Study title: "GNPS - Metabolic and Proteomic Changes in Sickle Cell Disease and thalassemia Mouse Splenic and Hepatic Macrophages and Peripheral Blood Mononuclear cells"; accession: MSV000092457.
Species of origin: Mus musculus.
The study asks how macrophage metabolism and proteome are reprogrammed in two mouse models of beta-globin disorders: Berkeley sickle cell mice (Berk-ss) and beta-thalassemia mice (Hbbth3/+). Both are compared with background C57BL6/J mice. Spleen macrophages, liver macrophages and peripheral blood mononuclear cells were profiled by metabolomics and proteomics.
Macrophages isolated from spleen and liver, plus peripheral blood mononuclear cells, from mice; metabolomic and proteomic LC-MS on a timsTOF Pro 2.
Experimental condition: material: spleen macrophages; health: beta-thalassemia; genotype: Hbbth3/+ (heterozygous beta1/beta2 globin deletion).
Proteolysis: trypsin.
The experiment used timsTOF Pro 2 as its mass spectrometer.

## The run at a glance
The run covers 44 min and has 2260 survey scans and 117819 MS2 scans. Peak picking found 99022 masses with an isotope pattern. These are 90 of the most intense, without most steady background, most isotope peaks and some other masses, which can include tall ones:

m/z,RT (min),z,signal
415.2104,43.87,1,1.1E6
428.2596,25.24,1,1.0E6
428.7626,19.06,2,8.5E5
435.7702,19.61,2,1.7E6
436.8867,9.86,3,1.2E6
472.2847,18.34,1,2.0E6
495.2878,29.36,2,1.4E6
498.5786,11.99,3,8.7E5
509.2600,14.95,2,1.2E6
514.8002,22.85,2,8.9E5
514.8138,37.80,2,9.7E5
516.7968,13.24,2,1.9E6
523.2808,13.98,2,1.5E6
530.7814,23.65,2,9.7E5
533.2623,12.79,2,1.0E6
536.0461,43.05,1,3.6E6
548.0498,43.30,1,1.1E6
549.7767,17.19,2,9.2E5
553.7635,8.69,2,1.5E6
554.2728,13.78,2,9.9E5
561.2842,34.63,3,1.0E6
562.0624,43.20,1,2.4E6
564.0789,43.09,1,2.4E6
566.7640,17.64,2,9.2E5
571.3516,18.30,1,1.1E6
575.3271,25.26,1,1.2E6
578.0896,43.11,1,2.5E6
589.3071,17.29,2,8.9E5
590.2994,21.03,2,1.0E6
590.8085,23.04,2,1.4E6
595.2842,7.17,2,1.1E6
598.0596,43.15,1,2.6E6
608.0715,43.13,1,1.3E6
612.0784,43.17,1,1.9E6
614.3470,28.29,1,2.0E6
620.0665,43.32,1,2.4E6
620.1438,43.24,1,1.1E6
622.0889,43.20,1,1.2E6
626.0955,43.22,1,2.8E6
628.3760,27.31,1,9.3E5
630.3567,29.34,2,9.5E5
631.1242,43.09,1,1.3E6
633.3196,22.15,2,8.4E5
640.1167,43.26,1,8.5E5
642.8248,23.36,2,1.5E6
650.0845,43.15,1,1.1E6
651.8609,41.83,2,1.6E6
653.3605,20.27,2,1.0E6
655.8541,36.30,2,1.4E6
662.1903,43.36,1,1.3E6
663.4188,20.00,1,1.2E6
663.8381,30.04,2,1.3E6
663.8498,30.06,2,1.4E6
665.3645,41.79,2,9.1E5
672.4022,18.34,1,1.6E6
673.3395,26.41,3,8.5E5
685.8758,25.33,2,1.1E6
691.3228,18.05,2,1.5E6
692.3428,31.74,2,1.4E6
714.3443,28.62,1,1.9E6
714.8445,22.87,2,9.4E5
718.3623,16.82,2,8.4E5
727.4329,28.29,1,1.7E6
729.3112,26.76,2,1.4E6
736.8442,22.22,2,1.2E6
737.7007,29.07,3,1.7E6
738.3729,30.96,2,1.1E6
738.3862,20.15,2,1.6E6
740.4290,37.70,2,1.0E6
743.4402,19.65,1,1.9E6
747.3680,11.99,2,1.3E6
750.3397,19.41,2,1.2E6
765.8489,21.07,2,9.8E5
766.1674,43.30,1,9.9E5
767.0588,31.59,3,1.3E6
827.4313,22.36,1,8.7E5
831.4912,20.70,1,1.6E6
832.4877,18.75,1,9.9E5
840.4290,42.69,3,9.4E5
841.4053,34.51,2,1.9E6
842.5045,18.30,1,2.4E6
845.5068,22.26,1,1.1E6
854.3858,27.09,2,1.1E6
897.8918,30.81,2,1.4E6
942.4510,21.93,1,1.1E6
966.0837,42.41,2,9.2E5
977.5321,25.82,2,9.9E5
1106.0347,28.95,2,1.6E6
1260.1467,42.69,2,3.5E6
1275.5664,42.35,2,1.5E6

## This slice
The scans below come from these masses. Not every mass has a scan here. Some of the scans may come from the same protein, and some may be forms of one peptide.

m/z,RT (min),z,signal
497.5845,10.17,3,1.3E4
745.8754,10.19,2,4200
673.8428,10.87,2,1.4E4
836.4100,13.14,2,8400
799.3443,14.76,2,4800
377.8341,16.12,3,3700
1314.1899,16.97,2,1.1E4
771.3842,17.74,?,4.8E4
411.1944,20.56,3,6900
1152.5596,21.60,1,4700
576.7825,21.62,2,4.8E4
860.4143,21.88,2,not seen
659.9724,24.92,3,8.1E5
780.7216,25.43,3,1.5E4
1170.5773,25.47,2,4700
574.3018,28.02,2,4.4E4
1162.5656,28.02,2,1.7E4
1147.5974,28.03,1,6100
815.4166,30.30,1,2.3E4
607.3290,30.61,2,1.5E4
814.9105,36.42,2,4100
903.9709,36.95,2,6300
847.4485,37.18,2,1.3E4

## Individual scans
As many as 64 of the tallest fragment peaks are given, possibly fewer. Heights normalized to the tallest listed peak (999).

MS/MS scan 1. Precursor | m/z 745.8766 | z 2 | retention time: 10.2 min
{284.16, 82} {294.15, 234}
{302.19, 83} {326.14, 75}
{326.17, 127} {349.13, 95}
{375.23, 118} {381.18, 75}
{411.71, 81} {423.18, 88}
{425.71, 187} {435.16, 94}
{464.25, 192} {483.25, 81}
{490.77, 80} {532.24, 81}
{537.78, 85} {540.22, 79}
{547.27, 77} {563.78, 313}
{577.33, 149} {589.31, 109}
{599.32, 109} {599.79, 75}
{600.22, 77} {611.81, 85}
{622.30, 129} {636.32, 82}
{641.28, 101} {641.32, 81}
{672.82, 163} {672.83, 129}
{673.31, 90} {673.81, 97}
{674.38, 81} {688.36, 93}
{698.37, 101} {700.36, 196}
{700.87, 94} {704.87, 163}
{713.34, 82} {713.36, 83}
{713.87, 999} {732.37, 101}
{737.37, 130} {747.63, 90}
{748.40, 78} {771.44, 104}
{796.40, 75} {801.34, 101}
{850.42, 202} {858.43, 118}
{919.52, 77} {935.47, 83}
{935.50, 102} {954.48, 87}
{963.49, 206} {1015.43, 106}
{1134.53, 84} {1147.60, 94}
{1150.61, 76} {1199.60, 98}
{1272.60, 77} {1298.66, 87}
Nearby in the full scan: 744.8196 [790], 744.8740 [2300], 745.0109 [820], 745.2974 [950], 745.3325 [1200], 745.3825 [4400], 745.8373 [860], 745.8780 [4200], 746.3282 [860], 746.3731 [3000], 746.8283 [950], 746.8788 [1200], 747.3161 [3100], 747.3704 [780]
Ions assigned: y2 (294.15) | y10 (1134.53) | b7 (713.36) | b8 (850.42) | b8++ (425.71) | b9 (963.49) | b10++ (563.78) | b11++ (599.32) | b12++ (672.82) | y5-CH4SO (577.33) | y6-NH3++ (381.18) | y11-H2O (1272.60) | a9 (935.50) | prec-CH4SO++ (713.87) | prec-NH3++ (737.37)
Peptide call: VTRPDSGHLYAM(+15.99)K [0.99]
From: Ribosomal protein S6 kinase alpha-1 (Rps6ka1, P18653)

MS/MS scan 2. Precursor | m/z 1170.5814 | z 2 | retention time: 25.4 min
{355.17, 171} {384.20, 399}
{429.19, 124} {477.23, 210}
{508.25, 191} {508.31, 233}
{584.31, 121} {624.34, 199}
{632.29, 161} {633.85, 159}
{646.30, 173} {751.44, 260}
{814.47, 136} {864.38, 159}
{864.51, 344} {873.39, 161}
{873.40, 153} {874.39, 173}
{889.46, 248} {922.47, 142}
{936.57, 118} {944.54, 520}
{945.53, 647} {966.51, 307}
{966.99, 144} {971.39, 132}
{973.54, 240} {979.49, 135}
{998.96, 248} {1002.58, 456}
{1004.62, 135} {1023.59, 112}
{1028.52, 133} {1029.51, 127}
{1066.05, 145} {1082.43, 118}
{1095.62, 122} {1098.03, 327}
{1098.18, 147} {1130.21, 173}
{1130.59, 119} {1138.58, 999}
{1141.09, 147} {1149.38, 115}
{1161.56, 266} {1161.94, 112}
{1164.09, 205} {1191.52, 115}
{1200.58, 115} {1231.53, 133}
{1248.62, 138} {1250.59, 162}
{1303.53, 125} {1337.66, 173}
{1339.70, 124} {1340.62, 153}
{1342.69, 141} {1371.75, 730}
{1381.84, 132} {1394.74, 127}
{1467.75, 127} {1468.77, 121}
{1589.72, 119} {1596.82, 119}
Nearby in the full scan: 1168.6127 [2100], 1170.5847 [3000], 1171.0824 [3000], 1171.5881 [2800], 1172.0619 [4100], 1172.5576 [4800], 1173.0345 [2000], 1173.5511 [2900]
Ions assigned: y4 (508.31) | y6 (751.44) | y7 (864.51) | y14 (1467.75) | y19++ (1028.52) | b3 (384.20) | b7 (873.39) | b15 (1589.72) | prec-CH4SO++ (1138.58) | prec-H2O++ (1161.56) | b7 isotope (874.39)
Peptide call: FHVM(+15.99)DVQGSTEASAIKDYVVK [0.90]
From: Protein disulfide-isomerase A4 (Pdia4, P08003)

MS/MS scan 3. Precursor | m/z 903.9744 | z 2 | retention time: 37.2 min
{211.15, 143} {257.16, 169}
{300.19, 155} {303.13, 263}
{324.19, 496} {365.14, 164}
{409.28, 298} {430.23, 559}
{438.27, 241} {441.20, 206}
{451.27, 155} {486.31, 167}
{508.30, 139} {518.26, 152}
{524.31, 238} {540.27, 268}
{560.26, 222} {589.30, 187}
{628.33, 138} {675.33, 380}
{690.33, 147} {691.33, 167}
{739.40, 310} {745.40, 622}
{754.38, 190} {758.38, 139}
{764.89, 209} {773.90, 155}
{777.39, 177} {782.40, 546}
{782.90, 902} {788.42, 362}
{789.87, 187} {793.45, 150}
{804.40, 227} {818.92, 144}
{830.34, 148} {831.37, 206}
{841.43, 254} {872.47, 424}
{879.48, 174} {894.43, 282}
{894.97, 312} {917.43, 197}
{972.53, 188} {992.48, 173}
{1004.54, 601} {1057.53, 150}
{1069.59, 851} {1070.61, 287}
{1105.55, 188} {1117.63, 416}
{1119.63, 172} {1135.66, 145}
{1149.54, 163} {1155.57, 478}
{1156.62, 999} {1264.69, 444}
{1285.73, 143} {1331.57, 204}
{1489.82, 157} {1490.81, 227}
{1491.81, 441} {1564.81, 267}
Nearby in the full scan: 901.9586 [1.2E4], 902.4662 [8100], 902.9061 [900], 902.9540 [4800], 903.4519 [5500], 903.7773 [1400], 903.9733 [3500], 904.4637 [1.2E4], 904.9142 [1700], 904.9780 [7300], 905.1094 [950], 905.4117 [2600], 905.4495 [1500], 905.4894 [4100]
Ions assigned: y9 (1004.54) | y10 (1117.63) | y11 (1264.69) | y13 (1489.82) | y13++ (745.40) | y14++ (818.92) | b6 (690.33) | prec-H2O++ (894.97) | y13 isotope (1490.81)
Peptide call: LGM(+15.99)PQFLSTEAQSLLR [0.90]
From: Ribosomal protein S6 kinase alpha-1 (Rps6ka1, P18653)

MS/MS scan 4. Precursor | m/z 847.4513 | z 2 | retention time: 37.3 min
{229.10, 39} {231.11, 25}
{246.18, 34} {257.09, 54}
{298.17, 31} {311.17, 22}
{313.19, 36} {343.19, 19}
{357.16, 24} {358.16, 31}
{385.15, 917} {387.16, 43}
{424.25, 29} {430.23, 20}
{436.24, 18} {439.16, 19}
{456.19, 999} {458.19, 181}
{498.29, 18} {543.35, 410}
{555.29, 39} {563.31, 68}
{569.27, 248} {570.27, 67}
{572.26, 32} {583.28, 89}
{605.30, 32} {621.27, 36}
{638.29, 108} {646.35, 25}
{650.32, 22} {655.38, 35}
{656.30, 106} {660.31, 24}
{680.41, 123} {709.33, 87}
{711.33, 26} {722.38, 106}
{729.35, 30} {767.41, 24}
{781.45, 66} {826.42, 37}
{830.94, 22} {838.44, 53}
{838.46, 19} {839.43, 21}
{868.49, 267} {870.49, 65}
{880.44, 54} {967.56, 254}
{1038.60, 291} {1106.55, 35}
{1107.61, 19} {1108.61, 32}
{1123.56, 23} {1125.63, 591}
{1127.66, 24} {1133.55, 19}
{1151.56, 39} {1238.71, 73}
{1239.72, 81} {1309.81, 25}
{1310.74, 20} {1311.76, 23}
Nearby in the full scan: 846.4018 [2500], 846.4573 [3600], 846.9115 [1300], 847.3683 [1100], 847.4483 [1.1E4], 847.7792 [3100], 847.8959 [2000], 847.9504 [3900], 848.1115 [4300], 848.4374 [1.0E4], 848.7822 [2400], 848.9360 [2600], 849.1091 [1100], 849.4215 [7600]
Ions assigned: y2 (246.18) | y5 (543.35) | y6 (680.41) | y7 (781.45) | y8 (868.49) | y9 (967.56) | y10 (1038.60) | y11 (1125.63) | y11++ (563.31) | y12 (1238.71) | y13++ (655.38) | b2 (257.09) | b3 (385.15) | b4 (456.19) | b5 (569.27) | b6 (656.30) | b8 (826.42) | b11 (1151.56) | y11-H2O (1107.61) | y11-NH3 (1108.61) | b4-NH3 (439.16) | b6-H2O (638.29) | b7-H2O (709.33) | b11-H2O (1133.55) | a2 (229.10) | a3 (357.16) | a11 (1123.56) | prec-H2O++ (838.44) | int(LQA) (313.19)
Peptide call: C(+39.99)LQALSAVSTHPSIVK [0.75]
From: MMS19 nucleotide excision repair protein homolog (Mms19, Q9D071), if the peptide is right

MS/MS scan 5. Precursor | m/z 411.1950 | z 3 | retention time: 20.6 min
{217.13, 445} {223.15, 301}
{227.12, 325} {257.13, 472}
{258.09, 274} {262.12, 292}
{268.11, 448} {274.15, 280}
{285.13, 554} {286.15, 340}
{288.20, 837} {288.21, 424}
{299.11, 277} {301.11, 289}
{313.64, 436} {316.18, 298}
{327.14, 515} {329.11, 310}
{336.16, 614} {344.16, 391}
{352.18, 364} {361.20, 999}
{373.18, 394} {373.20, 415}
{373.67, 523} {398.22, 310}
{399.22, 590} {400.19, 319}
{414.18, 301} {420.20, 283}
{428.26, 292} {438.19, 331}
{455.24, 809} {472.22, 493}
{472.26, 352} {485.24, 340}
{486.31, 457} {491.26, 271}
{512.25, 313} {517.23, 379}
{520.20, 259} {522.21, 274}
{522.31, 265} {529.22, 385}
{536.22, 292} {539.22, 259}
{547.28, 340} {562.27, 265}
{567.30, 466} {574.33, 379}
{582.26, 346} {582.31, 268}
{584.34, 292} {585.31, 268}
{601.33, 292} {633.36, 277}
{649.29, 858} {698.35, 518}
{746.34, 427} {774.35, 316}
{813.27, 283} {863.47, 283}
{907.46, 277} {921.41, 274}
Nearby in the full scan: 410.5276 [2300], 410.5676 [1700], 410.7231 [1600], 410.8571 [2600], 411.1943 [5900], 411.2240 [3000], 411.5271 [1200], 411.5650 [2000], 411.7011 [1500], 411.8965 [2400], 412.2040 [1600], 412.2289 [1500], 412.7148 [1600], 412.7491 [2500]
Ions assigned: y2 (361.20) | y4 (649.29) | b2 (285.13) | b3 (398.22) | b4 (455.24) | y3-NH3 (472.22) | a2 (257.13)
Peptide call: FHLGQC(+57.02)QWR [0.98]
From: Histone acetyltransferase KAT8 (Kat8, Q9D1P2)

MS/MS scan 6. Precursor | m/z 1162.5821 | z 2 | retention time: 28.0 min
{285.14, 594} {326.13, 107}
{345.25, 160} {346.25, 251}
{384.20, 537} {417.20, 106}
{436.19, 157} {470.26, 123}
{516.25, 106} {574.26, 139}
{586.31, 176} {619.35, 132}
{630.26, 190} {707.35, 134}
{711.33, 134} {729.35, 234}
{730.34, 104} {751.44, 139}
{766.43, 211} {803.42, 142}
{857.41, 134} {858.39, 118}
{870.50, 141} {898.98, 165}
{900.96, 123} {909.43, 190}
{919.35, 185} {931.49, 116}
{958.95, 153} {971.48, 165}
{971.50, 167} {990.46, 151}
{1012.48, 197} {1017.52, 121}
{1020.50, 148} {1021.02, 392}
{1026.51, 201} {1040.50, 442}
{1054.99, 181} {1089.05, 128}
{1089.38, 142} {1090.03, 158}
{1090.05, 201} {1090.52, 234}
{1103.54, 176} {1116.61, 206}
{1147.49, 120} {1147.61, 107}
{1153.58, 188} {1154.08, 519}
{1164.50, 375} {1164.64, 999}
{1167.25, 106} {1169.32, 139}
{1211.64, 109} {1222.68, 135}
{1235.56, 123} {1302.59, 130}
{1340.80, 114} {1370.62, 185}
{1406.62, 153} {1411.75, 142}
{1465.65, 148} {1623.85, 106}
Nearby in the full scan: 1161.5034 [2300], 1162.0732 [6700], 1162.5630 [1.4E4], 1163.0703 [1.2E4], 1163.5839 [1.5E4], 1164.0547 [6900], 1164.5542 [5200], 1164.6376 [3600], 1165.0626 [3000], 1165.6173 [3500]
Compared with scan 2, this peptide measures about 16.00 Da lighter. Shared peaks include that scan's b3 and y6. Shifted by that mass, divided by the ion's charge: scan 2's b7 to 857.41, y19++ to 1020.50.
Ions assigned: y3 (345.25) | y6 (751.44) | y11 (1222.68) | y19++ (1020.50) | y20++ (1089.05) | b2 (285.14) | b3 (384.20) | b5 (630.26) | b6 (729.35) | b7 (857.41) | b12 (1302.59) | b18++ (990.46) | b6-H2O (711.33) | prec-H2O++ (1153.58) | prec-NH3++ (1154.08)
Peptide call: FHVMDVQGSTEASAIKDYVVK [0.99]
From: Protein disulfide-isomerase A4 (Pdia4, P08003)

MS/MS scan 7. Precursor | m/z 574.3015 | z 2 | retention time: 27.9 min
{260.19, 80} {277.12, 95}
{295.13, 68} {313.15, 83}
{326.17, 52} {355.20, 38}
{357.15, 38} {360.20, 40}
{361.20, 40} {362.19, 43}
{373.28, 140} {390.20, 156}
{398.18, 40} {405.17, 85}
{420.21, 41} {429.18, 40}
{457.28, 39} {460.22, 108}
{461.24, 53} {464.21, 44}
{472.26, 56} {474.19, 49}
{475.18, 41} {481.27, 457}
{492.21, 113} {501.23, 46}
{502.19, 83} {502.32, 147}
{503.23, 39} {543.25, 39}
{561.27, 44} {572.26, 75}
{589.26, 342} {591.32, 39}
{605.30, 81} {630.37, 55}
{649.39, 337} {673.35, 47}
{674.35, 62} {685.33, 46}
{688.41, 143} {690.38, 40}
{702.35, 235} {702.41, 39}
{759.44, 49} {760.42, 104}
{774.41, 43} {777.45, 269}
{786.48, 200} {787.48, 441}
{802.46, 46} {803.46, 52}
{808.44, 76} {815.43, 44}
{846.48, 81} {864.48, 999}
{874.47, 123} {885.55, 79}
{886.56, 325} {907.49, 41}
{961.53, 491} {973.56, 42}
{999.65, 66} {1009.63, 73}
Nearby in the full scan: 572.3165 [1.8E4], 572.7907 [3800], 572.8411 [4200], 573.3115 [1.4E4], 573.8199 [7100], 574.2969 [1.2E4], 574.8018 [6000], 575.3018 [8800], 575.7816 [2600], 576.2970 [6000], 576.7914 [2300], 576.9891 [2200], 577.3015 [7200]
Ions assigned: y2 (260.19) | y3 (373.28) | y4 (502.32) | y5 (649.39) | y6 (777.45) | y7 (864.48) | y8 (961.53) | y8++ (481.27) | y6-H2O (759.44) | y6-NH3 (760.42) | y7-H2O (846.48) | y8-H2O++ (472.26) | int(FE) (277.12) | int(PSQ) (313.15) | int(FEL) (390.20) | int(PSQF) (460.22) | int(SQFE) (492.21) | int(PSQFE) (589.26) | int(PSQFEL) (702.35)
Peptide call: ADPSQFELLK [0.99]
From: Ribosomal protein S6 kinase alpha-1 (Rps6ka1, P18653) (or a close relative)

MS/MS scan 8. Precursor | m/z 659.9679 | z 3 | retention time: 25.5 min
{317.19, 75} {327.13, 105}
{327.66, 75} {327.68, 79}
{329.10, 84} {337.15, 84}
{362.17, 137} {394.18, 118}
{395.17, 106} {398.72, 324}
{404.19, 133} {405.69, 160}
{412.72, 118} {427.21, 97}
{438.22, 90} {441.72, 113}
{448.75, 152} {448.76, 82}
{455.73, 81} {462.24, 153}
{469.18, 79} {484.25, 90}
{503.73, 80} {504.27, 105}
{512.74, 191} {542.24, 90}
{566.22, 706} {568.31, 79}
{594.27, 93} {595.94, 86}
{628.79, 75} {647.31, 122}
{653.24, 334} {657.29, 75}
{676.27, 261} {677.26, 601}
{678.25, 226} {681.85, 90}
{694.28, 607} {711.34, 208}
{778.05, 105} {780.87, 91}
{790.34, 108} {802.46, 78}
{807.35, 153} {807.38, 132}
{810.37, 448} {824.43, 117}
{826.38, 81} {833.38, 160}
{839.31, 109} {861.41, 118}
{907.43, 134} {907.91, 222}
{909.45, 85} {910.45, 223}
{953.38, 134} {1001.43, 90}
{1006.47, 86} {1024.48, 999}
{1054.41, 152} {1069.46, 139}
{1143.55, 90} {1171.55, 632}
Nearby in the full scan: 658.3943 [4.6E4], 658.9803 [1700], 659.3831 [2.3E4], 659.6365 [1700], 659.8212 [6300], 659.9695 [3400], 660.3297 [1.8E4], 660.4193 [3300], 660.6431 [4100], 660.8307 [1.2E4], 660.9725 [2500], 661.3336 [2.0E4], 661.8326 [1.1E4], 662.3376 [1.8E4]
Ions assigned: y3 (394.18) | y5 (566.22) | y6 (694.28) | y7 (807.38) | y7++ (404.19) | y9 (1069.46) | y14++ (826.38) | y15++ (907.91) | b2 (327.13) | b6 (810.37) | b6++ (405.69) | b7 (909.45) | b8 (1024.48) | b8++ (512.74) | b9 (1171.55) | y6-H2O (676.27) | y6-NH3 (677.26) | y7-NH3 (790.34) | y7-H2O++ (395.17) | b8-H2O (1006.47) | b8-H2O++ (503.73) | int(VDF) (362.17) | int(PTEV) (427.21) | int(RPTE) (484.25) | int(PTEVD) (542.24)
Peptide call: YYRPTEVDFLQGDC(+57.02)SK [0.99]
From: GDP-mannose 4,6 dehydratase (Gmds, Q8K0C9)

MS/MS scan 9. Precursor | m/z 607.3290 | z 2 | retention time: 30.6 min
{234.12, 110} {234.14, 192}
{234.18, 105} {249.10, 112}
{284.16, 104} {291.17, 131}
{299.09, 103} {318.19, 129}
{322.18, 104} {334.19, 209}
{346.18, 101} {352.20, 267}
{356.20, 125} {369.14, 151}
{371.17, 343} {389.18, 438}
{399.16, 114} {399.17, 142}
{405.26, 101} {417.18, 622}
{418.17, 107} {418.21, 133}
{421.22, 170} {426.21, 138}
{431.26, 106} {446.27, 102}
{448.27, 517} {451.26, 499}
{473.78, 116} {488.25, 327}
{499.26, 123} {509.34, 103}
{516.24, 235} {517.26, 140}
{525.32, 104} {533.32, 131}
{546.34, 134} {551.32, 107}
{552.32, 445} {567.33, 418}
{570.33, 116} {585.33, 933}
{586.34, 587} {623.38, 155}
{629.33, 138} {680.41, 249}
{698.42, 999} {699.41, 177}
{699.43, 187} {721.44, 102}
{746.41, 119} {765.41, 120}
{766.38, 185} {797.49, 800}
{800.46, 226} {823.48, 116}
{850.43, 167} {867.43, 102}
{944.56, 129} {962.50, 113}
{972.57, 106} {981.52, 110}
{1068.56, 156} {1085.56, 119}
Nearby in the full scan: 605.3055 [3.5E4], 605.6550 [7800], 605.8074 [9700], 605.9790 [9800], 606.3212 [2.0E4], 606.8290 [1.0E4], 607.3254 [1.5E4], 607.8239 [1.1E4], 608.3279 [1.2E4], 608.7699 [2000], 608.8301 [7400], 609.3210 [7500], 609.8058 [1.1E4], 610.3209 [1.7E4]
Ions assigned: y2 (234.14) | y4 (448.27) | y5 (585.33) | y6 (698.42) | y7 (797.49) | y8 (944.56) | b4 (417.18) | b5 (516.24) | b6 (629.33) | b7 (766.38) | b8 (867.43) | y5-H2O (567.33) | y5-H2O++ (284.16) | y6-H2O (680.41) | b4-H2O (399.17) | b9-H2O (962.50) | a4 (389.18) | a5 (488.25) | int(LHT-H2O) (334.19) | int(LHT) (352.20) | int(VLHT) (451.26)
Peptide call: (-18.01)-EASFVLHTISK [0.70]
From: Ribosomal protein S6 kinase alpha-1 (Rps6ka1, P18653), if the peptide is right

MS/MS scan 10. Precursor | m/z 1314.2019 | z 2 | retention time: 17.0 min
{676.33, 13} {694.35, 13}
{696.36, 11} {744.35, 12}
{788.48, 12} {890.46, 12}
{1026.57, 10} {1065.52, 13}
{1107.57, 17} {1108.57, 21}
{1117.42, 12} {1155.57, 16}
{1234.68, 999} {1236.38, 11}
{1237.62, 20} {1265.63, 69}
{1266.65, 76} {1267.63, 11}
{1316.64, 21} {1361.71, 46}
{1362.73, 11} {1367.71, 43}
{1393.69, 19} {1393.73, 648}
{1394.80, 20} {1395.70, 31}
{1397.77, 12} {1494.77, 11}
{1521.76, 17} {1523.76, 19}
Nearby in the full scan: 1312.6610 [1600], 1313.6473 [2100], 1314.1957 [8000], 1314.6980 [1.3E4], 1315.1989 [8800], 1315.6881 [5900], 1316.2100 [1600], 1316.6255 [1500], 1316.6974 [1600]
Ions assigned: nothing assigned
Peptide call: not identified

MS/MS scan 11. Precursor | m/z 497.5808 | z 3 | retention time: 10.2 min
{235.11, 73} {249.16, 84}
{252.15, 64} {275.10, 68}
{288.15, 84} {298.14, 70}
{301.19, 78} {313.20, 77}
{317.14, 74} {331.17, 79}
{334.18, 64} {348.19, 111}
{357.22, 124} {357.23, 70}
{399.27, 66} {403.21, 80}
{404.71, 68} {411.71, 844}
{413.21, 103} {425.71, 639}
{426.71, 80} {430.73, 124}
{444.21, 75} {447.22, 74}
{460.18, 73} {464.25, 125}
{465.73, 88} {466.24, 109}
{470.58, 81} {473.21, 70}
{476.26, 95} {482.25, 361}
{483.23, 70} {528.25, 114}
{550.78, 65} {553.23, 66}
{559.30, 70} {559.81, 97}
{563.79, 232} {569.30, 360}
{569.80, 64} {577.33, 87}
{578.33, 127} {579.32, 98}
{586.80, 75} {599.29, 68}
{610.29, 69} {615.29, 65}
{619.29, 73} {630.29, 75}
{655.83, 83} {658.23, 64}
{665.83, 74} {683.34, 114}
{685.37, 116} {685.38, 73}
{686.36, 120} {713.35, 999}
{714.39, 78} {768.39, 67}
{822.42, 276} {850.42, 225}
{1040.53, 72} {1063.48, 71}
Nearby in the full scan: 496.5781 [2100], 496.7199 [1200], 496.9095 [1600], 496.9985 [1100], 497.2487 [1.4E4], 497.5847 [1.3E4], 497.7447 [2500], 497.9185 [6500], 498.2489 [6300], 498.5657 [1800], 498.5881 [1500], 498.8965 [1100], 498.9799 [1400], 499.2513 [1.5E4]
Same neutral mass as scan 1, in a different charge state and at about the same time. Shared peaks include that scan's b7, b8, b8++ and b10++.
Ions assigned: y4 (528.25) | b3 (357.23) | b5 (569.30) | b7 (713.35) | b8 (850.42) | b8++ (425.71) | b9++ (482.25) | b10++ (563.79) | y3-CH4SO (301.19) | y4-CH4SO (464.25) | y5-CH4SO (577.33) | y6-CH4SO (714.39) | a8 (822.42)
Peptide call: VTRPDSGHLYAM(+15.99)K [0.99]
From: Ribosomal protein S6 kinase alpha-1 (Rps6ka1, P18653)

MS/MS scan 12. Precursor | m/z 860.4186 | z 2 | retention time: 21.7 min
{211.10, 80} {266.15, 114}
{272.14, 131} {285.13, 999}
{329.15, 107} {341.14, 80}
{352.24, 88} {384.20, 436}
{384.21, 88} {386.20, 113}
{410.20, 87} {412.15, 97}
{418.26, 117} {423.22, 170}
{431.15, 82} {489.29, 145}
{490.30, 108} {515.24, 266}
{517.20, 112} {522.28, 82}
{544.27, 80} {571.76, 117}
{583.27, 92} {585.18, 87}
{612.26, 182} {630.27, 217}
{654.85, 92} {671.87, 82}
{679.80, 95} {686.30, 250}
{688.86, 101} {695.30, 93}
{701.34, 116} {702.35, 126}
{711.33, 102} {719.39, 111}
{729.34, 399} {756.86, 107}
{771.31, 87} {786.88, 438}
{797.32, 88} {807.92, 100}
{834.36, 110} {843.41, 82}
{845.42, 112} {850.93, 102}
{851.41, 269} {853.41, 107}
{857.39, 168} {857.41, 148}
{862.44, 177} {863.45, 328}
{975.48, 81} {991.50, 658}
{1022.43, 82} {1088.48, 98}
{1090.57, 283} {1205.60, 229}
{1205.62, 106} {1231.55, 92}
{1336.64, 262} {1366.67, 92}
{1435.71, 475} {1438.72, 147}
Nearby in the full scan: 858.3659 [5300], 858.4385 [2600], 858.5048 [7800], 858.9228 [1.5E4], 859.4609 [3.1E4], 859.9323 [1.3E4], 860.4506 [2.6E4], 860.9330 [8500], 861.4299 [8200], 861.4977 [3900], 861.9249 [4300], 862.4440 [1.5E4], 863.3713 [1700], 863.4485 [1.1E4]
Relative to scan 6, this peptide measures about 604.33 Da lighter. The peaks in common include scan 6's b2, b3, b5 and b6. Shifted by that mass, divided by the ion's charge: that scan's y20++ to 786.88 (y15++ here).
Ions assigned: y4 (418.26) | y5 (489.29) | y7 (719.39) | y9 (863.45) | y10 (991.50) | y11 (1090.57) | y12 (1205.60) | y13 (1336.64) | y14 (1435.71) | y15++ (786.88) | b2 (285.13) | b3 (384.20) | b4 (515.24) | b5 (630.27) | b6 (729.34) | b7 (857.39) | b11 (1231.55) | b13++ (695.30) | y7-NH3 (702.35) | y9-H2O (845.42) | y9-H2O++ (423.22) | b5-H2O (612.26) | b6-H2O (711.33) | b13-H2O++ (686.30) | a6 (701.34) | prec-H2O++ (851.41)
Peptide call: FHVMDVQGSTEASAIK [0.99]
From: Protein disulfide-isomerase A4 (Pdia4, P08003)

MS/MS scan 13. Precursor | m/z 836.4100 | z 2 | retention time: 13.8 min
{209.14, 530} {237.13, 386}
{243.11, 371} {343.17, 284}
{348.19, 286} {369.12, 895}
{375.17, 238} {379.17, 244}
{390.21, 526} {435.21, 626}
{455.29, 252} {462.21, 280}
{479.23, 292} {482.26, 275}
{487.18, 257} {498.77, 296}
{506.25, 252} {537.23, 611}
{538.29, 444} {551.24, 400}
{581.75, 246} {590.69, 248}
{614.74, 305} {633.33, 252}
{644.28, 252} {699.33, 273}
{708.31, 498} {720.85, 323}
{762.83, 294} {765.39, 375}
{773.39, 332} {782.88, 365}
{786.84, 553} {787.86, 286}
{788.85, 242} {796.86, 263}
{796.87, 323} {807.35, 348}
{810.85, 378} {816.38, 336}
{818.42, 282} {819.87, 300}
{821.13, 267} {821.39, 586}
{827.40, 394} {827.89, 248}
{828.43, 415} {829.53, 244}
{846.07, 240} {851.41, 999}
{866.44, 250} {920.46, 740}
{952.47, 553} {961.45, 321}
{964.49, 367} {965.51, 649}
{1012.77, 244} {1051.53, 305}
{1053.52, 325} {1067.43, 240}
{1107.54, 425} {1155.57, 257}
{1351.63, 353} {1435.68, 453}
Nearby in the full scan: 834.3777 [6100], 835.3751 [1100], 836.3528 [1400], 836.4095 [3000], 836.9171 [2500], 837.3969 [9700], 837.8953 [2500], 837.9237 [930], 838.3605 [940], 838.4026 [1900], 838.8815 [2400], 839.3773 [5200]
Ions assigned: y4 (348.19) | y5 (435.21) | y8 (708.31) | y9 (821.39) | y10 (920.46) | y14 (1435.68) | b2 (237.13) | b4 (479.23) | b7 (851.41) | b8 (964.49) | b9 (1051.53) | b4-NH3 (462.21) | a2 (209.14) | prec-H2O++ (827.40) | prec-NH3++ (827.89)
Peptide call: HVNQC(+57.02)IVISGESGSGK [0.99]
From: Unconventional myosin-IXb (Myo9b, Q9QY06)

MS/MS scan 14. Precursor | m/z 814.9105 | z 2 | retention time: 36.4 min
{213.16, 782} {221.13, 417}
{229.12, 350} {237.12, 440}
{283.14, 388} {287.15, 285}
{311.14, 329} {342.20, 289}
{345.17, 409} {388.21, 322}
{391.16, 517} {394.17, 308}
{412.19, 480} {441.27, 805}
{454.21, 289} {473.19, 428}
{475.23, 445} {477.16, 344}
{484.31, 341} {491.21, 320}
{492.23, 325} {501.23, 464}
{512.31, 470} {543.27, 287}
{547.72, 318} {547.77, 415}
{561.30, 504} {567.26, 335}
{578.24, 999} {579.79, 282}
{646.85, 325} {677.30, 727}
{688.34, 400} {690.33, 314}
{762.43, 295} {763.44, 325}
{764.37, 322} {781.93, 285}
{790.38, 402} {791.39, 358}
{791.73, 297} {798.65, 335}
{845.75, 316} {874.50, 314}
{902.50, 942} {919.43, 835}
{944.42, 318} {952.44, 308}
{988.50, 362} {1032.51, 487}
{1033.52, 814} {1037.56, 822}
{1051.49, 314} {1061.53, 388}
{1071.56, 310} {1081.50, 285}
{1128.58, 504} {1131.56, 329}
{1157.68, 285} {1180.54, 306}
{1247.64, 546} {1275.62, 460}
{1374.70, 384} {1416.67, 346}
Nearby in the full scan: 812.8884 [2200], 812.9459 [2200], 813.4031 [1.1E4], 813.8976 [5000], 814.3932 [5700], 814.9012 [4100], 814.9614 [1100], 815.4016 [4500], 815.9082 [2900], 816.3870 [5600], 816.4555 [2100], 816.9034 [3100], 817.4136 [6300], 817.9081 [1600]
Ions assigned: y2 (237.12) | y4 (501.23) | y12 (1416.67) | b2 (213.16) | b3 (342.20) | b4 (441.27) | b5 (512.31) | b8 (902.50) | b10 (1128.58) | b12-H2O (1374.70) | b12-NH3++ (688.34) | a5 (484.31) | a8 (874.50) | int(PEYT) (491.21)
Peptide call: VLEVAKDFPEYTFA [0.99]
From: Protein disulfide-isomerase A4 (Pdia4, P08003)

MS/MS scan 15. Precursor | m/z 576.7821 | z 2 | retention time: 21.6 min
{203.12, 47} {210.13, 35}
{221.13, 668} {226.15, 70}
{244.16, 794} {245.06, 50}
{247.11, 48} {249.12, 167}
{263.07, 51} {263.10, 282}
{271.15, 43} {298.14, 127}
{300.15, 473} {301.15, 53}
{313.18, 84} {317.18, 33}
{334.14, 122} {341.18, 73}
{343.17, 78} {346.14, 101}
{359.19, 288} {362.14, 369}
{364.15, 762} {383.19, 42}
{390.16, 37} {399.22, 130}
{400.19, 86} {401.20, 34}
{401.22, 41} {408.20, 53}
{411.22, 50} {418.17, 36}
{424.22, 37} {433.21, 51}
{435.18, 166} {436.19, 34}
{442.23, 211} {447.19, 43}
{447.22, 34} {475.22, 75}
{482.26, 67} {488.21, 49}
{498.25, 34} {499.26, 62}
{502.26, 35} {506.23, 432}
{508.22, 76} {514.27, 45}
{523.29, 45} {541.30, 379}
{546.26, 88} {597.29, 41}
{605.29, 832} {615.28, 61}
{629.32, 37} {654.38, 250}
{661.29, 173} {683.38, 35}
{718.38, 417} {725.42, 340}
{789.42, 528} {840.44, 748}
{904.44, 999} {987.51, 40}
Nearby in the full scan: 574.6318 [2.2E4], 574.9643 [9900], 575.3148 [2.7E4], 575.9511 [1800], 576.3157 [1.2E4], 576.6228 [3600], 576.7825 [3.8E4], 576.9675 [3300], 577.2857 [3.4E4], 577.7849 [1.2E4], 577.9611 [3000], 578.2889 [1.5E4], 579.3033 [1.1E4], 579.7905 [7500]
Ions assigned: y2 (244.16) | y3 (359.19) | y4 (506.23) | y5 (605.29) | y6 (718.38) | y7 (789.42) | y8 (904.44) | b2 (249.12) | b3 (364.15) | b4 (435.18) | y3-H2O (341.18) | y4-CH4SO (442.23) | y4-H2O (488.21) | y5-CH4SO (541.30) | y6-CH4SO (654.38) | y7-CH4SO (725.42) | y8-CH4SO (840.44) | y9-CH4SO (987.51) | b3-H2O (346.14) | b6-H2O (629.32) | a2 (221.13) | int(VM(+15.99)) (247.11) | int(FD) (263.10) | int(DAI) (300.15) | int(FDA) (334.14) | int(VM(+15.99)D) (362.14) | int(DAIV) (399.22) | int(FDAI) (447.22) | int(IVM(+15.99)D) (475.22)
Peptide call: TFDAIVM(+15.99)DPK [0.99]
From: Protein disulfide-isomerase A4 (Pdia4, P08003)

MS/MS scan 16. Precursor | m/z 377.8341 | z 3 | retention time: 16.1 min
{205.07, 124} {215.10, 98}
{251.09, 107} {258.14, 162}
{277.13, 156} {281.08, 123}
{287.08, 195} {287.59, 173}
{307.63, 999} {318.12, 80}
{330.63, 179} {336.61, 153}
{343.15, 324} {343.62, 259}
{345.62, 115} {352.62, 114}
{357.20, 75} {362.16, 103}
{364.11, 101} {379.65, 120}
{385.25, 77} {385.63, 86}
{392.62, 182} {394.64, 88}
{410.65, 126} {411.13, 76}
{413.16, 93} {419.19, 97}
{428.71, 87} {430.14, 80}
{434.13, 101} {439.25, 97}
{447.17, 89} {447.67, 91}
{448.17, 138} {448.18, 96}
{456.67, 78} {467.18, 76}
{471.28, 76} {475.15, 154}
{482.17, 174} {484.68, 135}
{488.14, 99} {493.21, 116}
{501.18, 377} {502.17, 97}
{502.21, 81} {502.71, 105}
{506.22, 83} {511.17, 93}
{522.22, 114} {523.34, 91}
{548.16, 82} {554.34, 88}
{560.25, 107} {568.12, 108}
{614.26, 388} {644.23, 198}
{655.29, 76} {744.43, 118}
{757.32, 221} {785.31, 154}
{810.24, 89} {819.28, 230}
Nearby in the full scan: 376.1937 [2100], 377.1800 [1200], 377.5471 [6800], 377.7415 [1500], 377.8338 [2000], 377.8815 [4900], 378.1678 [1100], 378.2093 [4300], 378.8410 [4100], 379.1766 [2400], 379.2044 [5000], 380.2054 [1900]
Ions assigned: nothing assigned
Peptide call: none found

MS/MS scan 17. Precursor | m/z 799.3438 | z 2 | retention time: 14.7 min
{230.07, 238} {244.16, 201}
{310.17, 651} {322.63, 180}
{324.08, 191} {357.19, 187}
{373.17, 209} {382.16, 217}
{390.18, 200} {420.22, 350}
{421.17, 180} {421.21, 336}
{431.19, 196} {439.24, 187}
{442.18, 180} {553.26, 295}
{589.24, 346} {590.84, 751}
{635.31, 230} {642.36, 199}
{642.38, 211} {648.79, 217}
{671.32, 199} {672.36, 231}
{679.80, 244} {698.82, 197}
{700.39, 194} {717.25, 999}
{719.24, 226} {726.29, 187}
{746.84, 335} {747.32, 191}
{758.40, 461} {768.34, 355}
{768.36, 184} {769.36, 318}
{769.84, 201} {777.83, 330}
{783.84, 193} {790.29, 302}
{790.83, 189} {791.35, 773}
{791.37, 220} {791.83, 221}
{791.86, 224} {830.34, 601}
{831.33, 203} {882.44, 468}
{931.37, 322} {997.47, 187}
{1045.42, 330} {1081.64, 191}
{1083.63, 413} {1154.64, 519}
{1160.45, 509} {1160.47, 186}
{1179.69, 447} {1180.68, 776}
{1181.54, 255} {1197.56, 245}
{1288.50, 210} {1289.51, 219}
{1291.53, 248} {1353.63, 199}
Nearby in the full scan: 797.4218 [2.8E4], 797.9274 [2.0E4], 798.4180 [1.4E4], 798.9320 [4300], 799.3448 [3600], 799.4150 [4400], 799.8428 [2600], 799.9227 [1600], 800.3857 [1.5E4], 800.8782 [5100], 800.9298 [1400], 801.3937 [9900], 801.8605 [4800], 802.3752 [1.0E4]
Ions assigned: y2 (310.17) | y4 (553.26) | y6 (768.36) | y10 (1181.54) | y12 (1353.63) | b7 (717.25) | b8 (830.34) | b9 (931.37) | b10 (1045.42) | b11 (1160.45) | b12 (1288.50) | y3-NH3 (421.21) | prec-NH3++ (790.83) | b12 isotope (1289.51)
Peptide call: M(+15.99)D(-18.01)ATANDITNDQYK [0.70]; else M(+15.99)DAT(-18.01)ANDITNDQYK [0.20]
From: Protein disulfide-isomerase A4 (Pdia4, P08003)

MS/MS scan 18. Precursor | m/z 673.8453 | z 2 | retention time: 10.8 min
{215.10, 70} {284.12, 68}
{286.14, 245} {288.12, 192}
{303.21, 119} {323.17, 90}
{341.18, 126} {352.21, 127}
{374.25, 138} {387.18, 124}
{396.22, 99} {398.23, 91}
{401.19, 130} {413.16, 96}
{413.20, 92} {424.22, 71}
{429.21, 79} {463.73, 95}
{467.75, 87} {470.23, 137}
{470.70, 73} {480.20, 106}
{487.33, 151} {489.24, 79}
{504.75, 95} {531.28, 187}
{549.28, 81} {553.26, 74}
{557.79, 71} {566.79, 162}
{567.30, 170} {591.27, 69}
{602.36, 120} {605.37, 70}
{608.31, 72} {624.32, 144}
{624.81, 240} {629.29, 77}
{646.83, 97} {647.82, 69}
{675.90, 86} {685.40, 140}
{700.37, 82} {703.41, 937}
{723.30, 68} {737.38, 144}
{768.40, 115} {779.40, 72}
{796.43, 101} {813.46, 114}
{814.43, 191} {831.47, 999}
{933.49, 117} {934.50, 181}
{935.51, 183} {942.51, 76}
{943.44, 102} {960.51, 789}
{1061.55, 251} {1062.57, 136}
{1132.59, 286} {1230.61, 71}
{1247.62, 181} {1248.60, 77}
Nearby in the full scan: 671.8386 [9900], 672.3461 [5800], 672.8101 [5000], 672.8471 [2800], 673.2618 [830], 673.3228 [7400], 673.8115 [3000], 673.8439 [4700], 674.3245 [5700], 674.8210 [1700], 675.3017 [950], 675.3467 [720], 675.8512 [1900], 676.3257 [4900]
Ions assigned: y2 (303.21) | y3 (374.25) | y4 (487.33) | y5 (602.36) | y6 (703.41) | y6++ (352.21) | y7 (831.47) | y8 (960.51) | y9 (1061.55) | y9++ (531.28) | y10 (1132.59) | y10++ (566.79) | y11 (1247.62) | y11++ (624.32) | b2 (215.10) | b3 (286.14) | y6-H2O (685.40) | y7-H2O (813.46) | y7-NH3 (814.43) | y8-H2O (942.51) | y10-H2O++ (557.79) | y11-NH3 (1230.61) | int(DAT) (288.12)
Peptide call: VDATEQTDLAKR [0.99]
From: Protein disulfide-isomerase A4 (Pdia4, P08003)

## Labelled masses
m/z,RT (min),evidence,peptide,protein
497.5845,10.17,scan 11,VTRPDSGHLYAM(+15.99)K,Rps6ka1
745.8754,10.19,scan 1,VTRPDSGHLYAM(+15.99)K,Rps6ka1
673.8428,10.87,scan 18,VDATEQTDLAKR,Pdia4
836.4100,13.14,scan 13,HVNQC(+57.02)IVISGESGSGK,Myo9b
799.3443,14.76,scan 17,M(+15.99)D(-18.01)ATANDITNDQYK (site uncertain),Pdia4
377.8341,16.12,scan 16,unlabelled,-
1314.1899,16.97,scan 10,unlabelled,-
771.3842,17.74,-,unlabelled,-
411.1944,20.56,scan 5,FHLGQC(+57.02)QWR,Kat8
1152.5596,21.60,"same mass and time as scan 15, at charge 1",TFDAIVM(+15.99)DPK,Pdia4
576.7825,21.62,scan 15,TFDAIVM(+15.99)DPK,Pdia4
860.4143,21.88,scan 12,FHVMDVQGSTEASAIK,Pdia4
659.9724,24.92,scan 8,YYRPTEVDFLQGDC(+57.02)SK,Gmds
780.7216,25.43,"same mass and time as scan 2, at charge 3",FHVM(+15.99)DVQGSTEASAIKDYVVK,Pdia4
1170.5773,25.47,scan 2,FHVM(+15.99)DVQGSTEASAIKDYVVK,Pdia4
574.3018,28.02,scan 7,ADPSQFELLK,Rps6ka1 (or a close relative)
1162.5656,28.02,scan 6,FHVMDVQGSTEASAIKDYVVK,Pdia4
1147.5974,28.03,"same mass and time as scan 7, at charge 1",ADPSQFELLK,Rps6ka1 (or a close relative)
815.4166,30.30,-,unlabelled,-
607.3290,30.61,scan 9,(-18.01)-EASFVLHTISK (uncertain),"Rps6ka1, if the peptide is right"
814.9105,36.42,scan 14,VLEVAKDFPEYTFA,Pdia4
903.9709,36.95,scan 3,LGM(+15.99)PQFLSTEAQSLLR,Rps6ka1
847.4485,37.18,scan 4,C(+39.99)LQALSAVSTHPSIVK (uncertain),"Mms19, if the peptide is right"

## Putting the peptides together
- Scans 1, 3, 7 and 11: 3 peptides of Ribosomal protein S6 kinase alpha-1 (Rps6ka1, P18653). These scans cover residues 57-66, 82-94 and 268-283 of its 724 residues. 1 of the peptides could also come from a close relative. Scan 9 may belong here too.
- Scans 2, 6, 12, 14, 15, 17 and 18: 6 peptides of Protein disulfide-isomerase A4 (Pdia4, P08003). These scans cover residues 228-239, 364-384, 431-444, 527-536 and 576-589 of its 638 residues.